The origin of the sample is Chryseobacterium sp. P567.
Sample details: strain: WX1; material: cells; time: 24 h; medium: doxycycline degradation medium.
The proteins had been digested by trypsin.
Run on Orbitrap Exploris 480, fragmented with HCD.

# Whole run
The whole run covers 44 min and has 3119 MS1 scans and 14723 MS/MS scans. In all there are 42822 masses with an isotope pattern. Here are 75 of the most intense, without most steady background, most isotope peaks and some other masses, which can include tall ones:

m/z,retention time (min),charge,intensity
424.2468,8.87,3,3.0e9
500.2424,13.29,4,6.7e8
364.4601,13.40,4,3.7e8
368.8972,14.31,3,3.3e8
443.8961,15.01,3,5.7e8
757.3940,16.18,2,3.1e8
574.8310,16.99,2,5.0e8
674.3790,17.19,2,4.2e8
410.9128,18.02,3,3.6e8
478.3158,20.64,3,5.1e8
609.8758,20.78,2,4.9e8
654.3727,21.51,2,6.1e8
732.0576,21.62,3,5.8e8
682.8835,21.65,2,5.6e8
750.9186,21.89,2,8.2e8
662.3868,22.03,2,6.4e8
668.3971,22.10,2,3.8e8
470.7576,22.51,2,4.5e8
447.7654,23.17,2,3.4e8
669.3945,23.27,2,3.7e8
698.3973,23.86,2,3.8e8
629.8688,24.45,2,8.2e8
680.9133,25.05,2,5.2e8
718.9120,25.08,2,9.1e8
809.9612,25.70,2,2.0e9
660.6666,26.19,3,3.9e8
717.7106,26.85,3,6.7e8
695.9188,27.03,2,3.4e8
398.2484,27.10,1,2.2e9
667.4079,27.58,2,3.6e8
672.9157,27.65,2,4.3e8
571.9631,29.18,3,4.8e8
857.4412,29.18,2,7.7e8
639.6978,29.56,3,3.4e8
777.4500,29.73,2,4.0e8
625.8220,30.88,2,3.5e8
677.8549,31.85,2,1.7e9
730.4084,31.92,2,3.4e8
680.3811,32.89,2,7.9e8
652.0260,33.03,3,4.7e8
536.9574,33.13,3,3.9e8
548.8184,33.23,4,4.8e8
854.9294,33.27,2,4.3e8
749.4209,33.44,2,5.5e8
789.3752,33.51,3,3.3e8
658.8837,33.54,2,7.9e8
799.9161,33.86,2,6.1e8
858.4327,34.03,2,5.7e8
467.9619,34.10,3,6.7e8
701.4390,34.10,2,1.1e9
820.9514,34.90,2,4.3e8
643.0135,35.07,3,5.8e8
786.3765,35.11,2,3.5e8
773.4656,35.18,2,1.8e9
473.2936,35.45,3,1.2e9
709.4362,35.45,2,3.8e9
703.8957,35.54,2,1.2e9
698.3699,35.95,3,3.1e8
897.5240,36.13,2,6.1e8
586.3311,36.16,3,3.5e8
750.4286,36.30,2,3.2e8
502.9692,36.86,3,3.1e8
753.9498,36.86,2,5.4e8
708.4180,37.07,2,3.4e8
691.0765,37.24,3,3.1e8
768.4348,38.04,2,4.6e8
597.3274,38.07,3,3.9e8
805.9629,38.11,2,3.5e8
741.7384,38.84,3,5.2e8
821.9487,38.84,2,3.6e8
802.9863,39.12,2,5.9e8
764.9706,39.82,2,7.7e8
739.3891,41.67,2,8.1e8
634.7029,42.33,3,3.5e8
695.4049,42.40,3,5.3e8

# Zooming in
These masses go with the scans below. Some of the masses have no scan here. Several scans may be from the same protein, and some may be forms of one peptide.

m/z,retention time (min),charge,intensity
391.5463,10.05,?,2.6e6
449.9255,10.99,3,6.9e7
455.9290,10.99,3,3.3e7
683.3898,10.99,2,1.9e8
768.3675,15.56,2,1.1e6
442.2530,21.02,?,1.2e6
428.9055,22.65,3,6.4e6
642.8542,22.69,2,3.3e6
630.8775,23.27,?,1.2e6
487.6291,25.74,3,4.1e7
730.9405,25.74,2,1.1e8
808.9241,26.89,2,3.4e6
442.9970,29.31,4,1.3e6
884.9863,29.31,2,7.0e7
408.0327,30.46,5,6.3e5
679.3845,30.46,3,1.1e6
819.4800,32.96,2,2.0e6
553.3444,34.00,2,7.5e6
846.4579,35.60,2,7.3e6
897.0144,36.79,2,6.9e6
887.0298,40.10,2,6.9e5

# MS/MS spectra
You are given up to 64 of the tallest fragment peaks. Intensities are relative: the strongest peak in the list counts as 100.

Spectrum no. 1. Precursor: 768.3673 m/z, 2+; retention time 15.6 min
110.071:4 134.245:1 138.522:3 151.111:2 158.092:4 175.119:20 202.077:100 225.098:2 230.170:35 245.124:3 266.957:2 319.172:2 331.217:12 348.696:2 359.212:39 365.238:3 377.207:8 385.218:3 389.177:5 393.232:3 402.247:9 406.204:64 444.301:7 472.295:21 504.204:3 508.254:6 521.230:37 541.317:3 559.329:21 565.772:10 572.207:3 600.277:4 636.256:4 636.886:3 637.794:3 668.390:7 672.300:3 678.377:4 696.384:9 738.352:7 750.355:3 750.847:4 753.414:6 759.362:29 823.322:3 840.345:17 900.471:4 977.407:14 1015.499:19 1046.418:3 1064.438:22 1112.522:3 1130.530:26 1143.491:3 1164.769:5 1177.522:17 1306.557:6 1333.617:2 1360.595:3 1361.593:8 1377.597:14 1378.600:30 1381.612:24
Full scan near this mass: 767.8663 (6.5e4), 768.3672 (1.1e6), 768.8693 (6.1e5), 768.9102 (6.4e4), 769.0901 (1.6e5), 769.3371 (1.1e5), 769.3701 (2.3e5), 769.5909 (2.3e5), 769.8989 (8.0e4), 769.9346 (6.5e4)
Matched peaks: 175.119: y1, 319.172: y3, 406.204: y4, 521.230: y5, 636.256: y6, 840.345: y8, 977.407: y9, 1064.438: y10, 1177.522: y11, 359.212: b1, 472.295: b2, 559.329: b3, 696.384: b4, 753.414: b5, 900.471: b6, 1015.499: b7, 508.254: b7^2+, 1130.530: b8, 565.772: b8^2+, 637.794: b10^2+, 158.092: y1-NH3, 245.124: y2-NH3, 389.177: y4-NH3, 504.204: y5-NH3, 823.322: y8-NH3, 1046.418: y10-H2O, 541.317: b3-H2O, 678.377: b4-H2O, 1112.522: b8-H2O, 600.277: b9-H2O^2+, 672.300: b11-H2O^2+, 331.217: a1, 444.301: a2, 668.390: a4, 759.362: prec-H2O^2+, 225.098: SH internal, 110.071: imm. H, 230.170: tag ion
Call: [TMT6plex]-EISHGFDDSGSR
Conf.: 0.99

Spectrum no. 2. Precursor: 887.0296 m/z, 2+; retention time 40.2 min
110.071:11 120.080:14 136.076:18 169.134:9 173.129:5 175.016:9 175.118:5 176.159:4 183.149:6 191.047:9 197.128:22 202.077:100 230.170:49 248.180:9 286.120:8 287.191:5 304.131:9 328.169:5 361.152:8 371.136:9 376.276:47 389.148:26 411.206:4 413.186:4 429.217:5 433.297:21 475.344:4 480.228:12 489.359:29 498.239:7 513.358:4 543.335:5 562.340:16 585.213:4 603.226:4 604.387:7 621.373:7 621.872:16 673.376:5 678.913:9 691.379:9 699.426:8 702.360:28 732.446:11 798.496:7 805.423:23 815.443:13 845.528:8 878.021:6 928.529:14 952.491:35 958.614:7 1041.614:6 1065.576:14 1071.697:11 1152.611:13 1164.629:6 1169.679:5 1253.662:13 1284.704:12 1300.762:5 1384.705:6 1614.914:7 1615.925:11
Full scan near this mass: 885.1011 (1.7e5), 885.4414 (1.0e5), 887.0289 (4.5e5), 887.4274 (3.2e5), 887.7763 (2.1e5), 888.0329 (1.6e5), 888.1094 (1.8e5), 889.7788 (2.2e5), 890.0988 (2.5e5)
Matched peaks: 376.276: y1, 489.359: y2, 604.387: y3, 732.446: y4, 845.528: y5, 958.614: y6, 1071.697: y7, 1300.762: y9, 287.191: b1, 702.360: b5, 815.443: b6, 928.529: b7, 1041.614: b8, 1169.679: b9, 1284.704: b10, 878.021: prec-H2O^2+, 230.170: tag ion
Call: [TMT6plex]-GSVNDLLIQDLK[TMT6plex]
Conf.: 0.99

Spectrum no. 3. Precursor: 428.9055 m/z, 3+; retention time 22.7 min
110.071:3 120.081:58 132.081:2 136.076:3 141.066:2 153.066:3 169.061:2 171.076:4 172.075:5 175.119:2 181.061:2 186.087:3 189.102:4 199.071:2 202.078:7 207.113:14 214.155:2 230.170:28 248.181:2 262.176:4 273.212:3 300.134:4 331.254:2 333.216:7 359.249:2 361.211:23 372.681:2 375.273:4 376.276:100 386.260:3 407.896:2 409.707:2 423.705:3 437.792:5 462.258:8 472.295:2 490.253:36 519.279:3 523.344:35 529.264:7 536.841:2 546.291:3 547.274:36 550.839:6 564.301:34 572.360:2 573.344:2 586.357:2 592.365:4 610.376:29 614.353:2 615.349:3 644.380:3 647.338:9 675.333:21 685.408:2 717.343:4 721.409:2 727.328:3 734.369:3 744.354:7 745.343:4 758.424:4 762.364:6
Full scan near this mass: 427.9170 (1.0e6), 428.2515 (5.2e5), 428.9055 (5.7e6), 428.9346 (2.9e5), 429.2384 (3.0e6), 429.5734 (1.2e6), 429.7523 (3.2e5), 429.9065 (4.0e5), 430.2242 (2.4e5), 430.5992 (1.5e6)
Matched peaks: 376.276: y1, 523.344: y2, 262.176: y2^2+, 610.376: y3, 361.211: b1, 490.253: b2, 547.274: b3, 675.333: b4, 762.364: b5, 359.249: y1-NH3, 592.365: y3-H2O, 721.409: y4-NH3, 529.264: b3-H2O, 744.354: b5-H2O, 745.343: b5-NH3, 333.216: a1, 462.258: a2, 519.279: a3, 647.338: a4, 734.369: a5, 186.087: GQ internal, 120.081: imm. F, 230.170: tag ion
Call: [TMT6plex]-MEGQSFK[TMT6plex]
Conf.: 0.99

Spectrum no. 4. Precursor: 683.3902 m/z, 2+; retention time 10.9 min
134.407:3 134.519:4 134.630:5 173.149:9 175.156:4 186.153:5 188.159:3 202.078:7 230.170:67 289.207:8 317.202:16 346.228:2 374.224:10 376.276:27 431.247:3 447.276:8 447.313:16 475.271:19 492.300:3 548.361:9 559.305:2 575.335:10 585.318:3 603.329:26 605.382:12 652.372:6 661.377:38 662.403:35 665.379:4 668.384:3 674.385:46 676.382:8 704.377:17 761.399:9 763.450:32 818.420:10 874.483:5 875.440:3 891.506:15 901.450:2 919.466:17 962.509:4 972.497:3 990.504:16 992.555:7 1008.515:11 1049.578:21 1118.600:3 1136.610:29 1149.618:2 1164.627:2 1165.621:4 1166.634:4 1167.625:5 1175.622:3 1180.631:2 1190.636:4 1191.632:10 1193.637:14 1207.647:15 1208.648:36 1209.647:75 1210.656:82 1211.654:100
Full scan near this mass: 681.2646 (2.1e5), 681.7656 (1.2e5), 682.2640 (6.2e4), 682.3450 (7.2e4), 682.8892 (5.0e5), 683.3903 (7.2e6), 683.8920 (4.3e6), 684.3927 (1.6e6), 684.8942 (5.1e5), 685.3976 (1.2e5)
Matched peaks: 376.276: y1, 447.313: y2, 548.361: y3, 605.382: y4, 662.403: y5, 763.450: y6, 891.506: y7, 992.555: y8, 1049.578: y9, 317.202: b1, 374.224: b2, 475.271: b3, 603.329: b4, 704.377: b5, 761.399: b6, 818.420: b7, 919.466: b8, 990.504: b9, 874.483: y7-NH3, 585.318: b4-H2O, 901.450: b8-H2O, 972.497: b9-H2O, 289.207: a1, 346.228: a2, 447.276: a3, 575.335: a4, 676.382: a5, 962.509: a9, 674.385: prec-H2O^2+, 230.170: tag ion
Call: [TMT6plex]-SGTQTGGTAK[TMT6plex]
Conf.: 0.99

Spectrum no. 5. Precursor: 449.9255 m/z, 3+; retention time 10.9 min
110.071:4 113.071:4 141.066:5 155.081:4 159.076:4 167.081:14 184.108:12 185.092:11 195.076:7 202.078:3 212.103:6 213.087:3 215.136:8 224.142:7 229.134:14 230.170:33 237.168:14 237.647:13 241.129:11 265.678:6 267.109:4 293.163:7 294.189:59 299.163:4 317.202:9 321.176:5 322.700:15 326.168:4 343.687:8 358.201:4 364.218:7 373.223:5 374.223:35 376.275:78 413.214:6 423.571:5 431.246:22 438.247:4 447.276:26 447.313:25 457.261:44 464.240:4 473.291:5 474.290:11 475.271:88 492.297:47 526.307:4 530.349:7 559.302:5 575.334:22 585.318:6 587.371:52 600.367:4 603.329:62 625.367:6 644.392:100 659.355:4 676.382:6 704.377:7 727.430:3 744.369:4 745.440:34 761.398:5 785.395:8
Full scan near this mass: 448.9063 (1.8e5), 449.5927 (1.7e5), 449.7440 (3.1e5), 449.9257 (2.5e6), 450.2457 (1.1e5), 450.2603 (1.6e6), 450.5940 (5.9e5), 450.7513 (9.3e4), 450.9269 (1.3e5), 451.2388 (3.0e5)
Against scan 4, the neutral mass is about 18.01 Da lighter. Shared peaks include scan 4's b1, b2, b3, b4, b5, b6, y1 and y2. Shifted by that mass: that scan's y3 to 530.349, y4 to 587.371, y5 to 644.392, y6 to 745.440.
Matched peaks: 376.275: y1, 447.313: y2, 530.349: y3, 265.678: y3^2+, 587.371: y4, 294.189: y4^2+, 644.392: y5, 322.700: y5^2+, 745.440: y6, 373.223: y6^2+, 317.202: b1, 374.223: b2, 475.271: b3, 603.329: b4, 704.377: b5, 761.398: b6, 727.430: y6-H2O, 364.218: y6-H2O^2+, 457.261: b3-H2O, 585.318: b4-H2O, 744.369: b6-NH3, 447.276: a3, 575.334: a4, 676.382: a5, 113.071: GT[Dehydrated]-CO internal, 141.066: GT[Dehydrated] internal, 155.081: T[Dehydrated]A internal, 159.076: GT internal, 212.103: GT[Dehydrated]A internal, 230.170: tag ion
Call: [TMT6plex]-SGTQTGGT[Dehydrated]AK[TMT6plex]
Conf.: 0.90

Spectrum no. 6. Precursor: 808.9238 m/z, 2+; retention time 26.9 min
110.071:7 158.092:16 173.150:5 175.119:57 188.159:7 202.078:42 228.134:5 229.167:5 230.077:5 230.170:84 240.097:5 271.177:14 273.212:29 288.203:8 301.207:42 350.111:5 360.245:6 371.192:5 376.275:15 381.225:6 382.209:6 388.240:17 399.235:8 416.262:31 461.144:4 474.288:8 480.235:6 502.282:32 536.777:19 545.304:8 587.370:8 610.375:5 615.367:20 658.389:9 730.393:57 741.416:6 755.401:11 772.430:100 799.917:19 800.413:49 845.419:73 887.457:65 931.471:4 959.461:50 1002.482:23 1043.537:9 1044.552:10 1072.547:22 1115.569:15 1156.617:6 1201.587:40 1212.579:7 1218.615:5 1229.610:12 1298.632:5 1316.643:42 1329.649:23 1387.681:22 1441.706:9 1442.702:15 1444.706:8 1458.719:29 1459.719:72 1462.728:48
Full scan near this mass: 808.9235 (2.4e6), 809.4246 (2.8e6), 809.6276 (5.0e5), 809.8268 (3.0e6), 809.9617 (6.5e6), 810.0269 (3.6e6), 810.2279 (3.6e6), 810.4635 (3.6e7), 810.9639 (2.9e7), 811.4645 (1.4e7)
Matched peaks: 175.119: y1, 288.203: y2, 416.262: y3, 545.304: y4, 658.389: y5, 772.430: y6, 887.457: y7, 1002.482: y8, 1115.569: y9, 1229.610: y10, 1316.643: y11, 301.207: b1, 388.240: b2, 502.282: b3, 615.367: b4, 730.393: b5, 845.419: b6, 959.461: b7, 1072.547: b8, 1201.587: b9, 1329.649: b10, 158.092: y1-NH3, 271.177: y2-NH3, 399.235: y3-NH3, 755.401: y6-NH3, 1212.579: y10-NH3, 1298.632: y11-H2O, 273.212: a1, 360.245: a2, 474.288: a3, 587.370: a4, 931.471: a7, 1044.552: a8, 799.917: prec-H2O^2+, 800.413: prec-NH3^2+, 228.134: NL internal, 230.077: DN internal, 371.192: LEQ internal, 230.170: tag ion
Call: [TMT6plex]-ASNLDDNLEQIR
Conf.: 0.99

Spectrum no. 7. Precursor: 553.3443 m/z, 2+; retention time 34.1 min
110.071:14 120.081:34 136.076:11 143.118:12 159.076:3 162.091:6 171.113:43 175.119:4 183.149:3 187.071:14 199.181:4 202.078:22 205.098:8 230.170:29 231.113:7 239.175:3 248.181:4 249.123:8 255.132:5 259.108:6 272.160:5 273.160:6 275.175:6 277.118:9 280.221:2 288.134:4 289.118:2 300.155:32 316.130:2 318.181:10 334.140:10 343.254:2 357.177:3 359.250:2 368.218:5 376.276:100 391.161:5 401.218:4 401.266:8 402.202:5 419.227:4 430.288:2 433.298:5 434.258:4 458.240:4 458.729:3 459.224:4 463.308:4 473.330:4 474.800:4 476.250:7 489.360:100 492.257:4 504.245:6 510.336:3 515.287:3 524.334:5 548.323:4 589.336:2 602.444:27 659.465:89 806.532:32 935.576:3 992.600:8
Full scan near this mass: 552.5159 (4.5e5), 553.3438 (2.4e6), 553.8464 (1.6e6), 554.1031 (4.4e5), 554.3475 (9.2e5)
Matched peaks: 376.276: y1, 489.360: y2, 602.444: y3, 659.465: y4, 806.532: y5, 935.576: y6, 992.600: y7, 171.113: b2, 300.155: b3, 504.245: b5, 359.250: y1-NH3, 143.118: a2, 272.160: a3, 476.250: a5, 159.076: GE-CO internal, 187.071: GE internal, 205.098: FG internal, 249.123: EF-CO internal, 259.108: EF-H2O internal, 277.118: EF internal, 316.130: GEF-H2O internal, 318.181: FGL internal, 334.140: GEF internal, 391.161: GEFG internal, 120.081: imm. F, 230.170: tag ion
Call: LGEFGLIK[TMT6plex]
Conf.: 0.99

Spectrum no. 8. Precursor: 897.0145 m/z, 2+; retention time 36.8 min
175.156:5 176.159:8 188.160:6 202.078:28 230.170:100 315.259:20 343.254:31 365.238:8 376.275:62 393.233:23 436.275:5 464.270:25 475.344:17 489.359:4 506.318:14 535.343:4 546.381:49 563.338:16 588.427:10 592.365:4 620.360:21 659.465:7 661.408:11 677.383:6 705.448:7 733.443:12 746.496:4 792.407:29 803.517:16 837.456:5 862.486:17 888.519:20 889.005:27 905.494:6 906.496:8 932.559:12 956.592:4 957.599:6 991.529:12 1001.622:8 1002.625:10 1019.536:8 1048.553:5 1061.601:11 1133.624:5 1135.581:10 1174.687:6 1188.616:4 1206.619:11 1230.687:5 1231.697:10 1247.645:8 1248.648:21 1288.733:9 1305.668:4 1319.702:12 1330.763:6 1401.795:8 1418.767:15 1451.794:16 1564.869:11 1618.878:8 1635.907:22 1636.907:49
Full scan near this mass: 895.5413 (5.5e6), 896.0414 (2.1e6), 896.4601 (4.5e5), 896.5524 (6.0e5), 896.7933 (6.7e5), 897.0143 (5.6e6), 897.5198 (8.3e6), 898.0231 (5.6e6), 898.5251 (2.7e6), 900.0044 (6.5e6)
Matched peaks: 376.275: y1, 489.359: y2, 546.381: y3, 661.408: y4, 1001.622: y7, 1230.687: y9, 393.233: b1, 464.270: b2, 563.338: b3, 677.383: b4, 792.407: b5, 905.494: b6, 1019.536: b7, 1247.645: b9, 365.238: a1, 436.275: a2, 535.343: a3, 230.170: tag ion
Call: [TMT6plex]-YAVNDINLDGLK[TMT6plex]
Conf.: 0.99
Apparently also in the isolation window: [TMT6plex]-IYNLEEGSALVK[TMT6plex], 2+, precursor 897.52. Ions: 475.344: y2, 506.318: b2, 588.427: y3, 620.360: b3, 659.465: y4, 733.443: b4, 746.496: y5, 803.517: y6, 862.486: b5, 932.559: y7, 991.529: b6, 1048.553: b7, 1061.601: y8, 1135.581: b8, 1174.687: y9, 1206.619: b9, 1288.733: y10, 1319.702: b10, 1418.767: b11, 1451.794: y11

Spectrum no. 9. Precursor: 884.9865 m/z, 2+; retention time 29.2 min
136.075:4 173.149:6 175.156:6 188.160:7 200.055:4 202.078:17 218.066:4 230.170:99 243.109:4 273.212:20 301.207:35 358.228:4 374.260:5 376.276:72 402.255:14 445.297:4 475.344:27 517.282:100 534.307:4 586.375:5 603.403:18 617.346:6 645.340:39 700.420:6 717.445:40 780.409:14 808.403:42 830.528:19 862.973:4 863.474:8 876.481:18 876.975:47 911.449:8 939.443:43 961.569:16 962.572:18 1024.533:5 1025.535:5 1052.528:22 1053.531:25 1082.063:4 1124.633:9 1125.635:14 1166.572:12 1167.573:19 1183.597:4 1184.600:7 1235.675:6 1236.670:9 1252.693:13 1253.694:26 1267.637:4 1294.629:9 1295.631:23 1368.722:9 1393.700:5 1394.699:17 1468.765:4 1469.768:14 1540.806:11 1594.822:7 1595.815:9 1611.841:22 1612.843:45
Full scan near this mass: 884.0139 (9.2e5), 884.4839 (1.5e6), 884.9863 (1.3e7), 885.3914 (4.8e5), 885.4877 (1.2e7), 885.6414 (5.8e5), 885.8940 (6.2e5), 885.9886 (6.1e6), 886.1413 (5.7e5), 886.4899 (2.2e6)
Matched peaks: 376.276: y1, 475.344: y2, 603.403: y3, 717.445: y4, 830.528: y5, 961.569: y6, 1124.633: y7, 1252.693: y8, 1468.765: y10, 301.207: b1, 402.255: b2, 517.282: b3, 645.340: b4, 808.403: b5, 939.443: b6, 1052.528: b7, 1166.572: b8, 1294.629: b9, 1393.700: b10, 586.375: y3-NH3, 700.420: y4-NH3, 1235.675: y8-NH3, 273.212: a1, 374.260: a2, 617.346: a4, 780.409: a5, 911.449: a6, 1024.533: a7, 876.481: prec-NH3^2+, 243.109: NQ internal, 136.075: imm. Y, 230.170: tag ion, 962.572: y6 isotope, 1025.535: a7 isotope, 1053.531: b7 isotope, 1236.670: y8-NH3 isotope
Call: [TMT6plex]-ATDQYMINQVK[TMT6plex]
Conf.: 0.99

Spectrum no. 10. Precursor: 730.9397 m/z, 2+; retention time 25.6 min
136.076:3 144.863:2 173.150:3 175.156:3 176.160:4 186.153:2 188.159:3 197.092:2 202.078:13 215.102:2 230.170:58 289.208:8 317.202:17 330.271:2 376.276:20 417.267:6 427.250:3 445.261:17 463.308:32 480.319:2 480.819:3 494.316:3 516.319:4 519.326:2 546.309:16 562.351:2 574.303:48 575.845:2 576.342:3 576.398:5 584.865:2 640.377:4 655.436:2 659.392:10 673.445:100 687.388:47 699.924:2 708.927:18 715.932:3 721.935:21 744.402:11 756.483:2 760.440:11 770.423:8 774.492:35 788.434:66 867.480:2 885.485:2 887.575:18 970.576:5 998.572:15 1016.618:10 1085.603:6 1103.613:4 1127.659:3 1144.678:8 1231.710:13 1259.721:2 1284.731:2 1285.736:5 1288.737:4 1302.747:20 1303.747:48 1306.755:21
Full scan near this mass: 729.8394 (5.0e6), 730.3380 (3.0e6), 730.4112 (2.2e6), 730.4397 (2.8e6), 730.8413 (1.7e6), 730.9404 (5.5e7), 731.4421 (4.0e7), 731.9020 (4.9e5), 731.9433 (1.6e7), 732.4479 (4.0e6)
Matched peaks: 376.276: y1, 463.308: y2, 576.398: y3, 673.445: y4, 774.492: y5, 887.575: y6, 1016.618: y7, 1144.678: y8, 317.202: b1, 445.261: b2, 574.303: b3, 687.388: b4, 788.434: b5, 885.485: b6, 998.572: b7, 1085.603: b8, 655.436: y4-H2O, 756.483: y5-H2O, 1127.659: y8-NH3, 427.250: b2-H2O, 770.423: b5-H2O, 867.480: b6-H2O, 289.208: a1, 417.267: a2, 546.309: a3, 659.392: a4, 760.440: a5, 970.576: a7, 721.935: prec-H2O^2+, 230.170: tag ion
Call: [TMT6plex]-SQELTPISK[TMT6plex]
Conf.: 0.99

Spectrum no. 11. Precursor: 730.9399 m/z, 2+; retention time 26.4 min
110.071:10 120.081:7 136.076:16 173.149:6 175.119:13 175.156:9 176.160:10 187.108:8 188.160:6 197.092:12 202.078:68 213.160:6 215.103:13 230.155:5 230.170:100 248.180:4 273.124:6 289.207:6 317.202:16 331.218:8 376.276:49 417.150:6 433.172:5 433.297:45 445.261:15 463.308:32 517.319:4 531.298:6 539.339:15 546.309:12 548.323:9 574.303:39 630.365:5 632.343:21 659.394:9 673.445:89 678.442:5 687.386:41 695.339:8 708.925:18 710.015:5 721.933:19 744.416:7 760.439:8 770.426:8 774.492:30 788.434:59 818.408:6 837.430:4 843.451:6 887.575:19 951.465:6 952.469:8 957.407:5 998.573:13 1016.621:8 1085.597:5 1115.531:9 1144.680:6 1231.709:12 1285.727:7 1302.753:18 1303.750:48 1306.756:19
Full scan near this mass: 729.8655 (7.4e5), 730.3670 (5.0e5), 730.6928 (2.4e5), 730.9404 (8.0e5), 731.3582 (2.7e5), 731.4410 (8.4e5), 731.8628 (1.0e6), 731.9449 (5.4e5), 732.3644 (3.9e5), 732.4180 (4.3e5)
Same precursor as scan 10. The peaks in common include scan 10's b8, y1, y2, y4, y5, y6, y7 and y8.
Matched peaks: 376.276: y1, 463.308: y2, 673.445: y4, 774.492: y5, 887.575: y6, 1016.621: y7, 1144.680: y8, 317.202: b1, 445.261: b2, 574.303: b3, 687.386: b4, 788.434: b5, 998.573: b7, 1085.597: b8, 770.426: b5-H2O, 289.207: a1, 546.309: a3, 659.394: a4, 760.439: a5, 721.933: prec-H2O^2+, 230.170: tag ion
Call: [TMT6plex]-SQELTPISK[TMT6plex]
Conf.: 0.99

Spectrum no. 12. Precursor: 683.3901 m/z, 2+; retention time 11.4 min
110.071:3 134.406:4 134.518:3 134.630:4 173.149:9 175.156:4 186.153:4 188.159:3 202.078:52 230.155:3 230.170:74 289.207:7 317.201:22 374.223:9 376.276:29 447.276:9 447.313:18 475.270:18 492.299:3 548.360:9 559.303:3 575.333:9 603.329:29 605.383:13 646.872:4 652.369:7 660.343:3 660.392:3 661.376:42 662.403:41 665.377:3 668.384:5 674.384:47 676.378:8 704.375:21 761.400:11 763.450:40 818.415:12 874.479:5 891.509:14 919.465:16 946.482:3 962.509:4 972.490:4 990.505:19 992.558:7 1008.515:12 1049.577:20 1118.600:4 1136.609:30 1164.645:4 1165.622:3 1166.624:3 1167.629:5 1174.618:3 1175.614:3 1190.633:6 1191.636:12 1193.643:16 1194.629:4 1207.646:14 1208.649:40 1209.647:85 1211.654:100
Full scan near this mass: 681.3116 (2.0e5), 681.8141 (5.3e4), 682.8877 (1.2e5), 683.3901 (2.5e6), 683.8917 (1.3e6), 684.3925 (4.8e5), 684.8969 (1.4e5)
The same precursor as scan 4. Shared peaks include scan 4's y2, y3, y4, y5, y6, y7, y8 and y9.
Matched peaks: 376.276: y1, 447.313: y2, 548.360: y3, 605.383: y4, 662.403: y5, 763.450: y6, 891.509: y7, 992.558: y8, 1049.577: y9, 317.201: b1, 374.223: b2, 475.270: b3, 603.329: b4, 704.375: b5, 761.400: b6, 818.415: b7, 919.465: b8, 990.505: b9, 874.479: y7-NH3, 972.490: b9-H2O, 289.207: a1, 447.276: a3, 575.333: a4, 676.378: a5, 962.509: a9, 674.384: prec-H2O^2+, 230.170: tag ion
Call: [TMT6plex]-SGTQTGGTAK[TMT6plex]
Conf.: 0.99

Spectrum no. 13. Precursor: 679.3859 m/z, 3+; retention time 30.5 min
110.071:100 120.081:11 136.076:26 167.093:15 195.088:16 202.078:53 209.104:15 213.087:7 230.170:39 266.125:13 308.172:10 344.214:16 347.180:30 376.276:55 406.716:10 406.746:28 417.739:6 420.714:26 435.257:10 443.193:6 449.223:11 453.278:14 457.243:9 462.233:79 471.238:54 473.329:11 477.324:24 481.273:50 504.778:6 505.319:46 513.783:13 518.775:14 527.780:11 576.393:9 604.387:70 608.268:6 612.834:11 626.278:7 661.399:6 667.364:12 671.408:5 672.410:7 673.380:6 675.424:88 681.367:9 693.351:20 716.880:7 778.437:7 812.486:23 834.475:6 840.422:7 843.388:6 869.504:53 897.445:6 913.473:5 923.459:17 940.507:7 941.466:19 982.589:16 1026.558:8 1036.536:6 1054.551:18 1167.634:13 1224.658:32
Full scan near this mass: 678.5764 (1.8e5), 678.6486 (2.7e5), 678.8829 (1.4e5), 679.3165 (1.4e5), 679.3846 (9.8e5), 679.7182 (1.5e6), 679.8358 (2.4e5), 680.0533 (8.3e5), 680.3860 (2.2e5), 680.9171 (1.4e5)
Matched peaks: 376.276: y1, 505.319: y2, 604.387: y3, 675.424: y4, 812.486: y5, 406.746: y5^2+, 869.504: y6, 435.257: y6^2+, 982.589: y7, 778.437: y12^2+, 344.214: b1, 481.273: b2, 693.351: b4, 347.180: b4^2+, 840.422: b5, 420.714: b5^2+, 941.466: b6, 471.238: b6^2+, 1054.551: b7, 527.780: b7^2+, 1167.634: b8, 1224.658: b9, 612.834: b9^2+, 681.367: b10^2+, 716.880: b11^2+, 923.459: b6-H2O, 462.233: b6-H2O^2+, 1036.536: b7-H2O, 518.775: b7-H2O^2+, 453.278: a2, 913.473: a6, 1026.558: a7, 673.380: prec-H2O^3+, 167.093: GH-CO internal, 195.088: GH internal, 209.104: HA internal, 213.087: PD internal, 266.125: GHA internal, 308.172: IGH internal, 110.071: imm. H, 120.081: imm. F, 230.170: tag ion
Call: [TMT6plex]-NHPDFTIIGHAVEK[TMT6plex]
Conf.: 0.90

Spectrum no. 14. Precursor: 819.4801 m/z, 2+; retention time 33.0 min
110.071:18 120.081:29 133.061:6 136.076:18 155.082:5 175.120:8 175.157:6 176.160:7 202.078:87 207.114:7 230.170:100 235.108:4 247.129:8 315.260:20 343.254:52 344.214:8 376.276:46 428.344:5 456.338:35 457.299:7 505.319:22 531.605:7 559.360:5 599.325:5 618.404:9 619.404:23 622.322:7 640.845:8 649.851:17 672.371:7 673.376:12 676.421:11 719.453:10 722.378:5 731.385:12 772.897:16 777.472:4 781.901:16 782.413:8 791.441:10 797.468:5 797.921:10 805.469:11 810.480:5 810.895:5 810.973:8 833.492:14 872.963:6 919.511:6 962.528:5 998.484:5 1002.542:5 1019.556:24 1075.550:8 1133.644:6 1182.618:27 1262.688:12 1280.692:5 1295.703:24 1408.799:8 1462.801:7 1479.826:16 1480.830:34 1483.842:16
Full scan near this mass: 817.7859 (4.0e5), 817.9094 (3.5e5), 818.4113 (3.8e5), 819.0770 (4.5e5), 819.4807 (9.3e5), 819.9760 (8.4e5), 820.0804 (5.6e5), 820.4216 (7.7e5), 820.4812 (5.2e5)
Matched peaks: 376.276: y1, 505.319: y2, 618.404: y3, 719.453: y4, 833.492: y5, 962.528: y6, 1019.556: y7, 1182.618: y8, 1295.703: y9, 343.254: b1, 456.338: b2, 619.404: b3, 676.421: b4, 805.469: b5, 919.511: b6, 1133.644: b8, 1262.688: b9, 1002.542: b7-H2O, 315.260: a1, 428.344: a2, 777.472: a5, 810.480: prec-H2O^2+, 810.973: prec-NH3^2+, 136.076: imm. Y, 230.170: tag ion
Call: [TMT6plex]-LLYGENTIEK[TMT6plex]
Conf.: 0.99

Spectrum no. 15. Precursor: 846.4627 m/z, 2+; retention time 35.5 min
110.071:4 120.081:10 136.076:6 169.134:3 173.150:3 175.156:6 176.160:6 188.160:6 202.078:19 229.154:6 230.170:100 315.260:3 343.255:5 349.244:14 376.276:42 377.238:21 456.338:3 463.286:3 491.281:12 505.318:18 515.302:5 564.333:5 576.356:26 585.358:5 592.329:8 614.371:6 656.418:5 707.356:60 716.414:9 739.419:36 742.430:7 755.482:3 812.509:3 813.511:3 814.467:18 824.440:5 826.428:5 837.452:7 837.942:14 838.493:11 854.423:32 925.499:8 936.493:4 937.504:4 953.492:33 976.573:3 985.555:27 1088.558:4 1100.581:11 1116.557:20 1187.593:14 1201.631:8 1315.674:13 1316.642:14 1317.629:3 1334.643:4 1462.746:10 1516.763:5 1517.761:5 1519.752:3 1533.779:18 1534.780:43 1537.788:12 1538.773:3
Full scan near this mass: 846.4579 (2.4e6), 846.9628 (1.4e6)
Matched peaks: 376.276: y1, 505.318: y2, 576.356: y3, 739.419: y4, 838.493: y5, 985.555: y6, 1100.581: y7, 1201.631: y8, 1315.674: y9, 377.238: b1, 491.281: b2, 592.329: b3, 707.356: b4, 854.423: b5, 953.492: b6, 1116.557: b7, 1187.593: b8, 1316.642: b9, 349.244: a1, 463.286: a2, 564.333: a3, 826.428: a5, 925.499: a6, 1088.558: a7, 837.452: prec-H2O^2+, 837.942: prec-NH3^2+, 120.081: imm. F, 136.076: imm. Y, 230.170: tag ion
Call: [TMT6plex]-FNTDFVYAEK[TMT6plex]
Conf.: 0.90

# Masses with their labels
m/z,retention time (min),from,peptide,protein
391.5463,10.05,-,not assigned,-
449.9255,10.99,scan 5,[TMT6plex]-SGTQTGGT[Dehydrated]AK[TMT6plex],Superoxide dismutase family protein (A0A411DS59)
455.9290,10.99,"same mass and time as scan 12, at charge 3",[TMT6plex]-SGTQTGGTAK[TMT6plex],Superoxide dismutase family protein (A0A411DS59)
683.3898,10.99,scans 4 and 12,[TMT6plex]-SGTQTGGTAK[TMT6plex],Superoxide dismutase family protein (A0A411DS59)
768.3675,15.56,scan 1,[TMT6plex]-EISHGFDDSGSR,M13 family peptidase (A0A411DQS2)
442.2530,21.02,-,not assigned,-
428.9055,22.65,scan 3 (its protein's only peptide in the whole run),[TMT6plex]-MEGQSFK[TMT6plex],3-oxoacyl-ACP synthase (A0A0N1KTC6) (rests on one peptide)
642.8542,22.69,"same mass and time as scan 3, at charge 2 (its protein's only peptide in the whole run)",[TMT6plex]-MEGQSFK[TMT6plex],3-oxoacyl-ACP synthase (A0A0N1KTC6) (rests on one peptide)
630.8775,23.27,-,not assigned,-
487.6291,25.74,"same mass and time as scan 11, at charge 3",[TMT6plex]-SQELTPISK[TMT6plex],thiL
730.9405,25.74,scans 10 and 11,[TMT6plex]-SQELTPISK[TMT6plex],thiL
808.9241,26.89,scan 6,[TMT6plex]-ASNLDDNLEQIR,M13 family peptidase (A0A411DQS2)
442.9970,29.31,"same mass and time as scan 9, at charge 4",[TMT6plex]-ATDQYMINQVK[TMT6plex],M13 family peptidase (A0A411DQS2)
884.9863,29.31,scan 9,[TMT6plex]-ATDQYMINQVK[TMT6plex],M13 family peptidase (A0A411DQS2)
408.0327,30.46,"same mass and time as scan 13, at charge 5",[TMT6plex]-NHPDFTIIGHAVEK[TMT6plex],thiL
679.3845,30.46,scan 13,[TMT6plex]-NHPDFTIIGHAVEK[TMT6plex],thiL
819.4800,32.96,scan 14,[TMT6plex]-LLYGENTIEK[TMT6plex],Translocation/assembly module TamB (A0A411DKE7)
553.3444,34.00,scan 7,LGEFGLIK[TMT6plex],thiL
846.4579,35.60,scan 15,[TMT6plex]-FNTDFVYAEK[TMT6plex],Translocation/assembly module TamB (A0A411DKE7)
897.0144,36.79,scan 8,[TMT6plex]-YAVNDINLDGLK[TMT6plex],Translocation/assembly module TamB (A0A411DKE7)
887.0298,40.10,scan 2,[TMT6plex]-GSVNDLLIQDLK[TMT6plex],Translocation/assembly module TamB (A0A411DKE7)

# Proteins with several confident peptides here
- Scans 1, 6 and 9: 3 peptides of M13 family peptidase (EU348_16575, A0A411DQS2, Chryseobacterium indologenes). These scans cover residues 333-344, 535-546 and 644-654 of its 698 residues.
- Scans 2, 8, 14 and 15: 4 peptides of Translocation/assembly module TamB (EU348_06300, A0A411DKE7, Chryseobacterium indologenes). These scans cover residues 195-206, 395-404, 486-497 and 868-877 of its 1675 residues.
- Scans 7, 10, 11 and 13: 3 peptides of Thiamine-monophosphate kinase (thiL, A0A0N0ZTT0, Chryseobacterium indologenes). These scans cover residues 6-22 and 309-322 of its 354 residues.